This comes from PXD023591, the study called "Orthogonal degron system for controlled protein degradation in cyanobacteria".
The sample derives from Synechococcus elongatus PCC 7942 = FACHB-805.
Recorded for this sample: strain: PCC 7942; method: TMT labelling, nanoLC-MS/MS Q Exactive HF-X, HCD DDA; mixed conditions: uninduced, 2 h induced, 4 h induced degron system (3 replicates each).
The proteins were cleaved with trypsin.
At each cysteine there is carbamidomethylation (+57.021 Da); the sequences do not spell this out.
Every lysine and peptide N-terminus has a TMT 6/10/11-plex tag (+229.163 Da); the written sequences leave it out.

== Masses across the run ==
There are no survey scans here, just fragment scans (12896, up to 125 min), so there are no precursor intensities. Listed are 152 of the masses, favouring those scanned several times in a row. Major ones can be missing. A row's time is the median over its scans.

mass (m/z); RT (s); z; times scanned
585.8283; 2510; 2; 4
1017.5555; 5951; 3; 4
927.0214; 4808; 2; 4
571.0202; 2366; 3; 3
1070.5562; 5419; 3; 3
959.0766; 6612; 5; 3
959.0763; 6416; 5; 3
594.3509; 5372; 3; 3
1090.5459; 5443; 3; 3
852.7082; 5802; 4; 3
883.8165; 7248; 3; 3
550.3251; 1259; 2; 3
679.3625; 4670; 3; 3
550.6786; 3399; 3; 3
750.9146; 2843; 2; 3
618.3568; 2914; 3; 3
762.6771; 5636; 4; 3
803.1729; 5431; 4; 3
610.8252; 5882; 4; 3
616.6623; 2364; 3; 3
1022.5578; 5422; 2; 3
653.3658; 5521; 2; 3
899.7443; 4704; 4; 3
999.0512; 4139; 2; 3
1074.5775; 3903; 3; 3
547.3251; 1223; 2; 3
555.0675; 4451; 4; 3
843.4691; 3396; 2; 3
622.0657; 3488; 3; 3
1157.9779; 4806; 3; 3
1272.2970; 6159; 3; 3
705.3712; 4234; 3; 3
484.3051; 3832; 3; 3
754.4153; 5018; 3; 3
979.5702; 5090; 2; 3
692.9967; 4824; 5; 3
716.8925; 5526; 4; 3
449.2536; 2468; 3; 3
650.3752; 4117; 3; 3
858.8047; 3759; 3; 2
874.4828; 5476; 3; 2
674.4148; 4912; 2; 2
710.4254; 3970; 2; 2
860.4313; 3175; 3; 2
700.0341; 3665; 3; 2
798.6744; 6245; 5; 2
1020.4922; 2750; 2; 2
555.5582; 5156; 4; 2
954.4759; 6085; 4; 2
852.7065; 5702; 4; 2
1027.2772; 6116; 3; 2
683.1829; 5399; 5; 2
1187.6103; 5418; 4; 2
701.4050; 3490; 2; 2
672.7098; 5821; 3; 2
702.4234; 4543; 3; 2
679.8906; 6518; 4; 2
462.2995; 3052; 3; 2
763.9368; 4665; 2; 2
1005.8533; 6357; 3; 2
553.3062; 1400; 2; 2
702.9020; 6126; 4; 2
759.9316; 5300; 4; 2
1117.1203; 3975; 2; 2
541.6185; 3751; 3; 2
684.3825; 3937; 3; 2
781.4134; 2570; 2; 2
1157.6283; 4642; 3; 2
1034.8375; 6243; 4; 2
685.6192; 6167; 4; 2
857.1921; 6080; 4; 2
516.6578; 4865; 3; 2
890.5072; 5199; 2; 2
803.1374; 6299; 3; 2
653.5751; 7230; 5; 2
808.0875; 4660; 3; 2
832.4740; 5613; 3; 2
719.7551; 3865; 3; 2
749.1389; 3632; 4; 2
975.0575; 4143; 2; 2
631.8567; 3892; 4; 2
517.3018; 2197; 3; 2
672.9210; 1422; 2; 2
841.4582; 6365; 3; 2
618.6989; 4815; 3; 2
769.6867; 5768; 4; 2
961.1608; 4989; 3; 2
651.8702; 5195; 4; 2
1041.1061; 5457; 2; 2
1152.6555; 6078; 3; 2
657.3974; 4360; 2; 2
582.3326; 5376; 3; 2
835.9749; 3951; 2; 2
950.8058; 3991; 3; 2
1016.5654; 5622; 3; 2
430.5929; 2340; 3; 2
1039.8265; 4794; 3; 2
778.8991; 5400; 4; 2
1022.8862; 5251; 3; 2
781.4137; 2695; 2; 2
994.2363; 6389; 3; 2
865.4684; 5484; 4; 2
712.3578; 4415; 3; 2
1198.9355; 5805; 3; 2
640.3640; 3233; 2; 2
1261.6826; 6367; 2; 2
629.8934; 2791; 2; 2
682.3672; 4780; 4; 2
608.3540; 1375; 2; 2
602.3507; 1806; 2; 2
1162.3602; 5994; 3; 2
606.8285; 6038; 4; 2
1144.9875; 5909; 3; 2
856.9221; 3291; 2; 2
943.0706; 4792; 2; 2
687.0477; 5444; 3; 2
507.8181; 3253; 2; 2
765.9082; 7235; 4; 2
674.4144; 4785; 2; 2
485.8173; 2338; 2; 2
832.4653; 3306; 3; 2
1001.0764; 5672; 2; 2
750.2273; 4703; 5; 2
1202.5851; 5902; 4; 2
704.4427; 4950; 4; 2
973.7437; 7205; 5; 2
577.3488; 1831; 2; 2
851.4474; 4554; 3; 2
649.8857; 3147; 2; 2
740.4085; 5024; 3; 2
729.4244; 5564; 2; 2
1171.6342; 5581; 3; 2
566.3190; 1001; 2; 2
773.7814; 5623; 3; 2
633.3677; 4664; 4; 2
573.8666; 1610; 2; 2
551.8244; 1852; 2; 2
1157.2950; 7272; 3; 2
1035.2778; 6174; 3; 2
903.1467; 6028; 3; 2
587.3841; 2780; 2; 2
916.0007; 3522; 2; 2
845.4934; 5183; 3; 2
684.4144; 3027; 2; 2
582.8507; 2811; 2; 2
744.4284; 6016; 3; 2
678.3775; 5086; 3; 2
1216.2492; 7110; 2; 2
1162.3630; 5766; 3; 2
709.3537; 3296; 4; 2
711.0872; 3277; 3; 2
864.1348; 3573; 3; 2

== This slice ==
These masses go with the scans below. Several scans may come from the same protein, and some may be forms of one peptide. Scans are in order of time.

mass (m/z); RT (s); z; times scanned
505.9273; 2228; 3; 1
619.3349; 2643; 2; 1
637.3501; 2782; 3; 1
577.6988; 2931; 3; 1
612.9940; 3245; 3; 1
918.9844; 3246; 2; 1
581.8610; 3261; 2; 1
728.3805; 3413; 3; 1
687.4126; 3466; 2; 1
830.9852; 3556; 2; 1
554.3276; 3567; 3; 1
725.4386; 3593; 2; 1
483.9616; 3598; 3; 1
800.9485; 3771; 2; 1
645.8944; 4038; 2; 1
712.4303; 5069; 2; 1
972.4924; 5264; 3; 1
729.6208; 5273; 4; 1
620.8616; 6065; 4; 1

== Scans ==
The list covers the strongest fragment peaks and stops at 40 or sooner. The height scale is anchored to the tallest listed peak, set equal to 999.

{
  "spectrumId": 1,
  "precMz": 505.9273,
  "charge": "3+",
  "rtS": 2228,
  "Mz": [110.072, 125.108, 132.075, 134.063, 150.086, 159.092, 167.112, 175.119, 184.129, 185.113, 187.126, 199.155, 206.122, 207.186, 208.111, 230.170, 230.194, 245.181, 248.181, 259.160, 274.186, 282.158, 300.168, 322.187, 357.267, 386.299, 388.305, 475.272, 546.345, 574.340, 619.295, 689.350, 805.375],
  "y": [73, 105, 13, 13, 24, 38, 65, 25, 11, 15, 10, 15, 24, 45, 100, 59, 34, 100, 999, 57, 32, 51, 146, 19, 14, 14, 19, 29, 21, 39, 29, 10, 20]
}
Assigned peaks:
  110.07 imm. H
  159.09 imm. W
  175.12 y1
  230.17 intact tag
  475.27 b3
  546.35 a4
  574.34 b4
  619.30 y5
  805.38 y6
Top candidate: TSGVHWSWGNR [90%]

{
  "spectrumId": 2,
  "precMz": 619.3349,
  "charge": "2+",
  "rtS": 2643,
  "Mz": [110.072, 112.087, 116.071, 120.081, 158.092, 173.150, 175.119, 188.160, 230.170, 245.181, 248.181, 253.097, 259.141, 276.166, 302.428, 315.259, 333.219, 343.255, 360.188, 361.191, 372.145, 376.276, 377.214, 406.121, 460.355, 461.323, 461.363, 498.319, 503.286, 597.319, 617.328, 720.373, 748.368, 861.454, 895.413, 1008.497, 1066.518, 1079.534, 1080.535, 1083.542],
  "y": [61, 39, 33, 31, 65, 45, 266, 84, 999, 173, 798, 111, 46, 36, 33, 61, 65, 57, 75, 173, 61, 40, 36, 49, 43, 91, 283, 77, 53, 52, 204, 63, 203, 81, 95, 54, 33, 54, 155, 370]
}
Assigned peaks:
  112.09 imm. R-NH3
  158.09 y1-NH3
  175.12 y1
  230.17 intact tag
  259.14 y2-NH3
  276.17 y2
  315.26 a1
  343.26 b1
  360.19 y3-NH3
  377.21 y3
  406.12 int(CNM)
  503.29 b2
  617.33 b3
  720.37 a4
  748.37 b4
  861.45 b5
  895.41 y7
Top candidate: LCNMITTR [99%]

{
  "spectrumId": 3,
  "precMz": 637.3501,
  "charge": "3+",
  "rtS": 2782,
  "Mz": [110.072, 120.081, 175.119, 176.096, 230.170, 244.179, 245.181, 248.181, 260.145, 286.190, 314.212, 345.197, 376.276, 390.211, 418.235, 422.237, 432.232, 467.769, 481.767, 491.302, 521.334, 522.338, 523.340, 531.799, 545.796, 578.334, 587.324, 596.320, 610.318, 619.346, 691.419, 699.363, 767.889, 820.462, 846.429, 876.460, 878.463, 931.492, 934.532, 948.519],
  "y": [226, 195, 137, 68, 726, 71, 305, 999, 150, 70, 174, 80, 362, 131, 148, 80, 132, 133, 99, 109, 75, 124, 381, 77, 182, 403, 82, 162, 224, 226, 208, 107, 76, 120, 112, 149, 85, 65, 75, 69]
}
Assigned peaks:
  120.08 imm. F
  230.17 intact tag
  345.20 b1
  376.28 y1
  432.23 b5++
  481.77 b6++
  491.30 y2
  545.80 b7++
  578.33 y3
  610.32 b8++
  691.42 y4
  699.36 b4-NH3
  767.89 b11++
  820.46 y5
  846.43 b5-NH3
  931.49 y6-NH3
  948.52 y6
Top candidate: DRQSFVQELSDK [99%]

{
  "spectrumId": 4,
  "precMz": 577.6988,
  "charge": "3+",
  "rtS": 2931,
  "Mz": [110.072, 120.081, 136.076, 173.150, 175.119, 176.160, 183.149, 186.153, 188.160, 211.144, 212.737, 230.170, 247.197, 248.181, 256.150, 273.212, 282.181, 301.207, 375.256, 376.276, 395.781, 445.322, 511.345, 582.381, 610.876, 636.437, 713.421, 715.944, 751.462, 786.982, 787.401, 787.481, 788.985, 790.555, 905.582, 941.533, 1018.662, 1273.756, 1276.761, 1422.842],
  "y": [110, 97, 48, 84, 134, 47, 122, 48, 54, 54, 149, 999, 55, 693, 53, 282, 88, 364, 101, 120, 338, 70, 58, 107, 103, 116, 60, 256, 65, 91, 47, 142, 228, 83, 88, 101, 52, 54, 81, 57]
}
Assigned peaks:
  230.17 intact tag
  273.21 a1
  282.18 int(PIA)
  301.21 b1
  376.28 y1
  395.78 y3++
  511.35 b3
  582.38 b4
  610.88 y7++
  713.42 b5
  715.94 y9++
  790.56 y3
  905.58 y4
  941.53 b7
  1018.66 y5
Top candidate: APIAMIDGKK [99%]

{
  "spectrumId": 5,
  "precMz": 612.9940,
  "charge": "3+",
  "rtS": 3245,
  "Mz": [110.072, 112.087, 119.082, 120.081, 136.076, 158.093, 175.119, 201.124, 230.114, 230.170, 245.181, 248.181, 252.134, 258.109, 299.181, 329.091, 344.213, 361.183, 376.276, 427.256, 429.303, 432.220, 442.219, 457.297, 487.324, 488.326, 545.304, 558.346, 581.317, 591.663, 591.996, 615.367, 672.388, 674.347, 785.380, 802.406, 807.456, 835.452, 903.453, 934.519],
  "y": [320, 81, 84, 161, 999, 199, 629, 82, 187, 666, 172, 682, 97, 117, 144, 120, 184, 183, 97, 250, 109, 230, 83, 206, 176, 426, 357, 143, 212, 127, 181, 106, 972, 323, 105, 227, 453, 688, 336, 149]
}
Assigned peaks:
  112.09 imm. R-NH3
  136.08 imm. Y
  158.09 y1-NH3
  175.12 y1
  201.12 int(VT)
  230.11 int(TQ)
  230.17 intact tag
  258.11 int(QE)
  344.21 b1
  361.18 y3
  429.30 a2
  432.22 y4
  457.30 b2
  545.30 y5
  558.35 b3
  615.37 b4
  672.39 b5
  674.35 y6
  785.38 y7-NH3
  802.41 y7
  807.46 a6
  835.45 b6
  903.45 y8
  934.52 b7
Top candidate: NITGGYVTQELAGER [99%]

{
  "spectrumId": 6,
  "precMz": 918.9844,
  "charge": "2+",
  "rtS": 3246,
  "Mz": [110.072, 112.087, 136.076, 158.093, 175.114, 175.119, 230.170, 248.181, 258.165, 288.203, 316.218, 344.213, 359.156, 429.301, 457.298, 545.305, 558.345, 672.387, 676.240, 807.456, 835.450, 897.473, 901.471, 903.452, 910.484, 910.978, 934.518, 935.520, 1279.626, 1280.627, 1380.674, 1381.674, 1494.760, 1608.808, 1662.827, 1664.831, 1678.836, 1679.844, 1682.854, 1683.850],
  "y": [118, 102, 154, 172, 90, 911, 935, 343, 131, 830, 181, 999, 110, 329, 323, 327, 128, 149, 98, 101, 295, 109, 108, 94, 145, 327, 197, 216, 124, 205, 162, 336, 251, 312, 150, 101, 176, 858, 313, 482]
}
The same neutral mass as scan 5, in a different charge state and at about the same time. Recurring here: scan 5's b2, b3, b5, b6, b7, y1, y5 and y8.
Assigned peaks:
  112.09 imm. R-NH3
  136.08 imm. Y
  158.09 y1-NH3
  175.12 y1
  230.17 intact tag
  316.22 a1
  344.21 b1
  359.16 int(TQE)
  429.30 a2
  457.30 b2
  545.31 y5
  558.35 b3
  672.39 b5
  807.46 a6
  835.45 b6
  903.45 y8
  934.52 b7
  935.52 b7 isotope
  1279.63 y12
  1380.67 y13
Top candidate: NITGGYVTQELAGER [99%]

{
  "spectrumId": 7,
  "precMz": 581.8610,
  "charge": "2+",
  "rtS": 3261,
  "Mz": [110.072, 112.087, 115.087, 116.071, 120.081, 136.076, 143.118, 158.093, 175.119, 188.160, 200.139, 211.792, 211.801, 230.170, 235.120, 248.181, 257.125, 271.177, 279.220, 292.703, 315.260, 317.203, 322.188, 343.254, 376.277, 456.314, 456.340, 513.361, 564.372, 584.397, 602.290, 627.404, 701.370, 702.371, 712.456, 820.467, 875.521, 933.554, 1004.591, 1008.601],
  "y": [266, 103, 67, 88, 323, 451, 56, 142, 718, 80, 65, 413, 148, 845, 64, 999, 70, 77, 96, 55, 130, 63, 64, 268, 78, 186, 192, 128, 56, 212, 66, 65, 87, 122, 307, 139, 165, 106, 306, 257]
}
Assigned peaks:
  112.09 imm. R-NH3
  136.08 imm. Y
  158.09 y1-NH3
  175.12 y1
  230.17 intact tag
  271.18 y2-NH3
  315.26 a1
  343.25 b1
  456.34 b2
  584.40 b3
  712.46 b4
  820.47 y6
  875.52 b5
Top candidate: LLQQYIR [99%]

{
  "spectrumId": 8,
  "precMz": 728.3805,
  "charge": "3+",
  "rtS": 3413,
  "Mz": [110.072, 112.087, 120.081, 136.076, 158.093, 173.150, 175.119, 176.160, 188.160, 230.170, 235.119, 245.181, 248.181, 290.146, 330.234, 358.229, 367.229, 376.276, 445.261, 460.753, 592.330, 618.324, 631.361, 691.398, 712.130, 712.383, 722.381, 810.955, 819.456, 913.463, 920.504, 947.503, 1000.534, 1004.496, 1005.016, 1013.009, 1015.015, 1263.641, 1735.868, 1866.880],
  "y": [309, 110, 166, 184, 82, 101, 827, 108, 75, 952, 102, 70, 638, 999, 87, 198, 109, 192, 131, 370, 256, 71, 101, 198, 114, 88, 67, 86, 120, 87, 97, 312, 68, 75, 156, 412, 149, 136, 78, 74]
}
Assigned peaks:
  112.09 imm. R-NH3
  120.08 imm. F
  158.09 y1-NH3
  175.12 y1
  230.17 intact tag
  290.15 y2
  330.23 a1
  358.23 b1
  445.26 b2
  460.75 y6++
  592.33 b3
  618.32 y9++
  631.36 int(SDKA)
  691.40 b4
  722.38 precursor-H2O+++
  810.96 b10++
  819.46 b5
  913.46 y14++
  920.50 y6
  947.50 b13++
  1005.02 b14++
  1263.64 b9
Top candidate: QSFVQELSDKASDDR [99%]

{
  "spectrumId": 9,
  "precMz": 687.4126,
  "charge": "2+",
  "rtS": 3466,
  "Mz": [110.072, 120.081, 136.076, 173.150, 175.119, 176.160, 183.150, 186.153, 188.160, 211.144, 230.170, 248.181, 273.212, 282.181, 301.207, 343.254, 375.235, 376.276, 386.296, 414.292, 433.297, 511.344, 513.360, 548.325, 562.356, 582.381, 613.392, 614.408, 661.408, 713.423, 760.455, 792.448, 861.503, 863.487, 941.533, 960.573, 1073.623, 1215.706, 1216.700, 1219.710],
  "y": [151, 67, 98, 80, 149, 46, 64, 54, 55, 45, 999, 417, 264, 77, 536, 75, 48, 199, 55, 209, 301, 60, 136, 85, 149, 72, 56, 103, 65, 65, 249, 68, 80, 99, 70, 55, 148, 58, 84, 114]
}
Compared with scan 4, this peptide measures about 357.26 Da lighter. Recurring here: that scan's b1, b3, b4, b5, b7 and y1. Shifted by that mass: that scan's y3 to 433.30 (y2 here), y4 to 548.33 (y3 here), y5 to 661.41 (y4 here).
Assigned peaks:
  230.17 intact tag
  273.21 a1
  282.18 int(PIA)
  301.21 b1
  376.28 y1
  433.30 y2
  511.34 b3
  548.33 y3
  582.38 b4
  661.41 y4
  713.42 b5
  792.45 y5
  863.49 y6
  941.53 b7
  1073.62 y8
Top candidate: APIAMIDGK [99%]
Probably mixed in: AIVTPTWK/2 at m/z 687.43, with b2 414.29, b3 513.36, y2 562.36, b4 614.41, y4 760.46, y5 861.50, y6 960.57

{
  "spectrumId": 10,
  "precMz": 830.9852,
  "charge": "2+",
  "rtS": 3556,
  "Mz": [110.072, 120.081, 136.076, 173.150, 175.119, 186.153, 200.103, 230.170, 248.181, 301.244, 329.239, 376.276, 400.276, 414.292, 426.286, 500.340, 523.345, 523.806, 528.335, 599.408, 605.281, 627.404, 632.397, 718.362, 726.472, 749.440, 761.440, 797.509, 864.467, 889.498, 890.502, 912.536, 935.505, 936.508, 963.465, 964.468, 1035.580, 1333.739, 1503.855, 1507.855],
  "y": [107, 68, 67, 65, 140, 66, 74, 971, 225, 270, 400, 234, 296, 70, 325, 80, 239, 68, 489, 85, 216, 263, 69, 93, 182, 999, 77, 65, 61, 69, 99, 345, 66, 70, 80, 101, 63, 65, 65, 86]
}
Assigned peaks:
  120.08 imm. F
  200.10 int(AQ)
  230.17 intact tag
  301.24 a1
  329.24 b1
  376.28 y1
  400.28 b2
  500.34 a3
  523.35 y2
  528.34 b3
  599.41 a4
  627.40 b4
  726.47 b5
  749.44 y4
  797.51 b6
  864.47 y5
  912.54 b7
  935.51 y6
  936.51 y6 isotope
Top candidate: VAQVVADPEFK [99%]

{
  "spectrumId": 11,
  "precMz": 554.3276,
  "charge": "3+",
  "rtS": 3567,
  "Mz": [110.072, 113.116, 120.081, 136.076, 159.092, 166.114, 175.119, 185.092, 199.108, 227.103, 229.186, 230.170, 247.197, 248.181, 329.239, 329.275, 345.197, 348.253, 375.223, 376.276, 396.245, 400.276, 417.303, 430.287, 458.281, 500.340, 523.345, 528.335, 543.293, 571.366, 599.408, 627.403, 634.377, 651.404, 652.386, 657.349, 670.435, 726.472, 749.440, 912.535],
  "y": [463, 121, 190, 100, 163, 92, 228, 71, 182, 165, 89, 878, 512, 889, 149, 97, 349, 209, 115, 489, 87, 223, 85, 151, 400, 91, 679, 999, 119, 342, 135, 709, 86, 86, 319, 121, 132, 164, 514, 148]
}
Same neutral mass as scan 10, in a different charge state and at about the same time. The peaks in common include that scan's b2, b3, b4, b5, b7, y1, y2 and y4.
Assigned peaks:
  120.08 imm. F
  199.11 int(PE-CO)
  227.10 int(PE)
  230.17 intact tag
  329.24 b1
  375.22 y4++
  376.28 y1
  400.28 b2
  500.34 a3
  523.35 y2
  528.34 b3
  599.41 a4
  627.40 b4
  634.38 y3-H2O
  652.39 y3
  726.47 b5
  749.44 y4
  912.54 b7
Top candidate: VAQVVADPEFK [99%]

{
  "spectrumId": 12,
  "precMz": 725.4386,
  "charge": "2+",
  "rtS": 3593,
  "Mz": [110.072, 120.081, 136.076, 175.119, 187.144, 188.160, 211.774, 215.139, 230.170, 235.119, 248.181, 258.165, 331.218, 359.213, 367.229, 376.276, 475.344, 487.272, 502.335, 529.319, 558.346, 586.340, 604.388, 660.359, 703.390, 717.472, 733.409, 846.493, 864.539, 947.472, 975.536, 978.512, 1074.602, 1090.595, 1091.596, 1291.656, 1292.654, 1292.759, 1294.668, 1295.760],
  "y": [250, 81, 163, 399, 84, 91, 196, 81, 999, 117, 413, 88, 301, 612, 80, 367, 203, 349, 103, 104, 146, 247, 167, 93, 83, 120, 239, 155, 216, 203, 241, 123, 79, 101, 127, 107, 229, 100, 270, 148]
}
Assigned peaks:
  120.08 imm. F
  230.17 intact tag
  331.22 a1
  359.21 b1
  376.28 y1
  475.34 y2
  487.27 b2
  558.35 a3
  586.34 b3
  604.39 y3
  717.47 y4
  733.41 b4
  846.49 b5
  864.54 y5
  975.54 b6
  1074.60 b7
Top candidate: EQVFLEVK [99%]

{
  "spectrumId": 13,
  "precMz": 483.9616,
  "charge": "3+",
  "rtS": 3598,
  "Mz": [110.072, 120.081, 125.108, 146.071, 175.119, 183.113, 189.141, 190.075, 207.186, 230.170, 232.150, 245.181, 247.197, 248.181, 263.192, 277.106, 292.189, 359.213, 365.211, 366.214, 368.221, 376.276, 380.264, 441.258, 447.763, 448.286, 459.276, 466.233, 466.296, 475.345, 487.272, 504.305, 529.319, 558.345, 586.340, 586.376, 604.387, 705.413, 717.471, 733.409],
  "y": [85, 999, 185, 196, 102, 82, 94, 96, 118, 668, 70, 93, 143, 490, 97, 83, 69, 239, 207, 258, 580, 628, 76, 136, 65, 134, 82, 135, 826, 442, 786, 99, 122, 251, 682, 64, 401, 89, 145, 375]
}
Same neutral mass as scan 12, at another charge and at about the same time. The peaks in common include that scan's b1, b2, b3, b4, y1, y2, y3 and y4.
Assigned peaks:
  120.08 imm. F
  230.17 intact tag
  359.21 b1
  376.28 y1
  459.28 a2
  475.35 y2
  487.27 b2
  558.35 a3
  586.34 b3
  586.38 y3-H2O
  604.39 y3
  705.41 a4
  717.47 y4
  733.41 b4
Top candidate: EQVFLEVK [99%]

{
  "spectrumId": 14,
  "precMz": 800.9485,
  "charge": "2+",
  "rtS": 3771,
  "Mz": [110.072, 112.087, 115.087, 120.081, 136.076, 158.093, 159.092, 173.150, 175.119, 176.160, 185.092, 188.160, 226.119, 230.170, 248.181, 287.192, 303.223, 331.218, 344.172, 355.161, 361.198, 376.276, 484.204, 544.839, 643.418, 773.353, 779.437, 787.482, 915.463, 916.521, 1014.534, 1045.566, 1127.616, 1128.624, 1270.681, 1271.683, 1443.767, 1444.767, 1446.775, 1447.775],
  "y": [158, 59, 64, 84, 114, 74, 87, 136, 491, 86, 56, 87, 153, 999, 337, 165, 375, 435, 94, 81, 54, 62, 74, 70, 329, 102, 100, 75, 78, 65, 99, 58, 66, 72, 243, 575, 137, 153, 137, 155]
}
Assigned peaks:
  112.09 imm. R-NH3
  158.09 y1-NH3
  159.09 imm. W
  175.12 y1
  230.17 intact tag
  303.22 a1
  331.22 b1
  344.17 y2-NH3
  355.16 int(PQE)
  361.20 y2
  484.20 int(PQEE)
  787.48 y6
  915.46 b6
  916.52 y7
  1014.53 b7
  1045.57 y8
  1127.62 b8
  1128.62 b8 isotope
  1270.68 y10
Top candidate: TPQEETVILWR [99%]

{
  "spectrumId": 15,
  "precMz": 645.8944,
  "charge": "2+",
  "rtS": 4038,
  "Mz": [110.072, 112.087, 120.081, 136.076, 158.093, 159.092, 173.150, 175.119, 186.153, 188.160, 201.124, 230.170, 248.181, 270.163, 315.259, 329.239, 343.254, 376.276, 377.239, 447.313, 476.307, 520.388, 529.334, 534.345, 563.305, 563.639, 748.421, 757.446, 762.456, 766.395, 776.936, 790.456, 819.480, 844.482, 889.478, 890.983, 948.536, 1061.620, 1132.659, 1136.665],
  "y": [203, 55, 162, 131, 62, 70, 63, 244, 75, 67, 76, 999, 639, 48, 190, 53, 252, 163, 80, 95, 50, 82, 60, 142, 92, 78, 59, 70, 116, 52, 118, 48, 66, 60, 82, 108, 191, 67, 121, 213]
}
Assigned peaks:
  159.09 imm. W
  230.17 intact tag
  315.26 a1
  343.25 b1
  376.28 y1
  447.31 y2
  529.33 b2
  534.35 y3
  757.45 b4
  762.46 y5
  844.48 b5
  948.54 y6
Top candidate: LWDLSAK [99%]

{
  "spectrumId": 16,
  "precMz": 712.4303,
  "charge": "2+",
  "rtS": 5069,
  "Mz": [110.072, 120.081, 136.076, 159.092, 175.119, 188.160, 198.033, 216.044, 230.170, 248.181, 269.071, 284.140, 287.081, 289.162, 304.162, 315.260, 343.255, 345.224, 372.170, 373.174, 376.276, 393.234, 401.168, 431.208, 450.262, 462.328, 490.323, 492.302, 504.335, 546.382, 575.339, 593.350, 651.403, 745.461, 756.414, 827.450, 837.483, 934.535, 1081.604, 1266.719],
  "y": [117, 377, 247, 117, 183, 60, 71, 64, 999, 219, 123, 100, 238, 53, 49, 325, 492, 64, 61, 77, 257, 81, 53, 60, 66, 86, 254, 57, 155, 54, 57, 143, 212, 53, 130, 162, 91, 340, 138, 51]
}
Assigned peaks:
  120.08 imm. F
  159.09 imm. W
  230.17 intact tag
  284.14 int(PW)
  315.26 a1
  343.26 b1
  376.28 y1
  431.21 int(FPW)
  462.33 a2
  490.32 b2
  504.34 y2
  651.40 y3
  837.48 y4
  934.54 y5
  1081.60 y6
Top candidate: IFPWFQK [99%]

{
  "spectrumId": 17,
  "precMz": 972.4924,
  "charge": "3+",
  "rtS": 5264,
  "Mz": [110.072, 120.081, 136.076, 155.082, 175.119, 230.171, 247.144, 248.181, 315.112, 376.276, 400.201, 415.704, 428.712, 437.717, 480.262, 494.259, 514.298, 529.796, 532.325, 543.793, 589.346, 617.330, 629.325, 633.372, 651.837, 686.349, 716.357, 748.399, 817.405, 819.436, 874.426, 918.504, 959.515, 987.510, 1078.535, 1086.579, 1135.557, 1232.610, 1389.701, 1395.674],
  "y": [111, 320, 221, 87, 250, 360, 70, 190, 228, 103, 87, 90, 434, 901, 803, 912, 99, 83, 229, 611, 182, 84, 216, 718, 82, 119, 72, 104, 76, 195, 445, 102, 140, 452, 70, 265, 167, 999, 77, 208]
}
Assigned peaks:
  110.07 imm. H
  120.08 imm. F
  136.08 imm. Y
  155.08 int(PG)
  175.12 y1
  230.17 intact tag
  247.14 int(VF)
  315.11 int(PGC)
  400.20 b5-H2O++
  428.71 b6-H2O++
  437.72 b6++
  494.26 b7++
  514.30 b2
  532.33 y4
  543.79 b8++
  617.33 b9++
  629.33 b3
  633.37 y5
  651.84 b10-H2O++
  716.36 b4
  748.40 y6
  817.41 b5
  819.44 y7
  874.43 b6
  918.50 y8
  959.52 a7
  987.51 b7
  1078.54 y9
  1086.58 b8
  1135.56 y10
  1232.61 y11
  1389.70 b11-H2O
  1395.67 y12
Top candidate: FHDSTGIVFSSLYPGCVADTPLFR [99%]

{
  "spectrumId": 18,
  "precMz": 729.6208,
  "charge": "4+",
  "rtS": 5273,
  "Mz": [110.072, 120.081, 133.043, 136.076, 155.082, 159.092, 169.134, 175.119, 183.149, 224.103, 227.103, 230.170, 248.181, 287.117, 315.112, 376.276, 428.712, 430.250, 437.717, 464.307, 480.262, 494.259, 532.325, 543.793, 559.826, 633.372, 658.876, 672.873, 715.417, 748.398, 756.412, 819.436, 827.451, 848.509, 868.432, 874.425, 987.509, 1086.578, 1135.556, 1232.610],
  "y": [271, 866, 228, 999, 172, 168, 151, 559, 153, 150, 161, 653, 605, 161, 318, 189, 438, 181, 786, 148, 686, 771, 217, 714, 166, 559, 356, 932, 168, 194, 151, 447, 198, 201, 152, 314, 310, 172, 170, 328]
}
The same neutral mass as scan 17, at another charge and at about the same time. Shared peaks include scan 17's b8++, y1, y4, y5, y6, y7, y10 and y11.
Assigned peaks:
  110.07 imm. H
  120.08 imm. F
  133.04 imm. C(cam)
  136.08 imm. Y
  155.08 int(PG)
  175.12 y1
  230.17 intact tag
  315.11 int(PGC)
  428.71 b6-H2O++
  437.72 b6++
  494.26 b7++
  532.33 y4
  543.79 b8++
  633.37 y5
  748.40 y6
  819.44 y7
  874.43 b6
  987.51 b7
  1086.58 b8
  1135.56 y10
  1232.61 y11
Top candidate: FHDSTGIVFSSLYPGCVADTPLFR [90%]

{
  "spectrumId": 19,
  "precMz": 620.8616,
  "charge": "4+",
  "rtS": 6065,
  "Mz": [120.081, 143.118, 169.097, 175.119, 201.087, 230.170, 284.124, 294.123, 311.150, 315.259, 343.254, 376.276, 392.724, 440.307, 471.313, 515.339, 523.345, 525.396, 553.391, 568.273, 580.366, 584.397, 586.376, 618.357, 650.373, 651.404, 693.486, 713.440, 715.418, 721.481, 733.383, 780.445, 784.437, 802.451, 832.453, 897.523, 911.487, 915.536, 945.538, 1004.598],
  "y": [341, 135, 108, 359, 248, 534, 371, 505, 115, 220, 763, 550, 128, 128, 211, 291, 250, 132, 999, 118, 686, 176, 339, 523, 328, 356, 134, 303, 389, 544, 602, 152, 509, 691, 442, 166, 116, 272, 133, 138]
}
Assigned peaks:
  120.08 imm. F
  230.17 intact tag
  284.12 int(PAD)
  315.26 a1
  343.25 b1
  376.28 y1
  440.31 b2
  523.35 y2
  525.40 a3
  553.39 b3
  568.27 int(PADLGN)
  580.37 y3
  651.40 y4
  693.49 a5
  721.48 b5
  780.45 y5
  1004.60 b8
Top candidate: IPIPAPADLGNLEGLEAGFK [99%]
Probably mixed in: LTAAESLLVNGSISVR/3 at m/z 620.37, with y1 175.12, b3 515.34, b4 586.38, y6 618.36, b5 715.42, b6 802.45, b7 915.54

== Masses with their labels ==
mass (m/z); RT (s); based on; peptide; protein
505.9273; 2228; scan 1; TSGVHWSWGNR; Protochlorophyllide reductase (Q935X4)
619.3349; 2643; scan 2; LCNMITTR; Protochlorophyllide reductase (Q935X4)
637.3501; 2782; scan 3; DRQSFVQELSDK; Protochlorophyllide reductase (Q935X4)
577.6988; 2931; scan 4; APIAMIDGKK; Protochlorophyllide reductase (Q935X4)
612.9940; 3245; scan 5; NITGGYVTQELAGER; Protochlorophyllide reductase (Q935X4)
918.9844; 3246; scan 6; NITGGYVTQELAGER; Protochlorophyllide reductase (Q935X4)
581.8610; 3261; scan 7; LLQQYIR; Hfq-related domain-containing protein (Q31LW3)
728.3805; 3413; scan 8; QSFVQELSDKASDDR; Protochlorophyllide reductase (Q935X4)
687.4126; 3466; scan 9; APIAMIDGK; Protochlorophyllide reductase (Q935X4)
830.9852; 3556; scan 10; VAQVVADPEFK; Protochlorophyllide reductase (Q935X4)
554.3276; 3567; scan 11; VAQVVADPEFK; Protochlorophyllide reductase (Q935X4)
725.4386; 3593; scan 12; EQVFLEVK; Hfq-related domain-containing protein (Q31LW3)
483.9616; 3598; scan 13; EQVFLEVK; Hfq-related domain-containing protein (Q31LW3)
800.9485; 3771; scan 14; TPQEETVILWR; Hfq-related domain-containing protein (Q31LW3)
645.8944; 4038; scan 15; LWDLSAK; Protochlorophyllide reductase (Q935X4)
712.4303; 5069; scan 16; IFPWFQK; Protochlorophyllide reductase (Q935X4)
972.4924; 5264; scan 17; FHDSTGIVFSSLYPGCVADTPLFR; Protochlorophyllide reductase (Q935X4)
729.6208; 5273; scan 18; FHDSTGIVFSSLYPGCVADTPLFR; Protochlorophyllide reductase (Q935X4)
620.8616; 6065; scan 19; IPIPAPADLGNLEGLEAGFK; Protochlorophyllide reductase (Q935X4)

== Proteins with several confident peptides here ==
- Scans 1, 2, 3, 4, 5, 6, 8, 9, 10, 11, 15, 16, 17, 18 and 19: 12 peptides of Protochlorophyllide reductase (SEA0022, Q935X4). These scans cover residues 157-186, 198-205, 211-234, 243-286, 290-306 and 311-317 of its 321 residues.
- Scans 7, 12, 13 and 14: 3 peptides of Hfq-related domain-containing protein (Synpcc7942_1926, Q31LW3). These scans cover residues 40-54 and 77-87 of its 97 residues.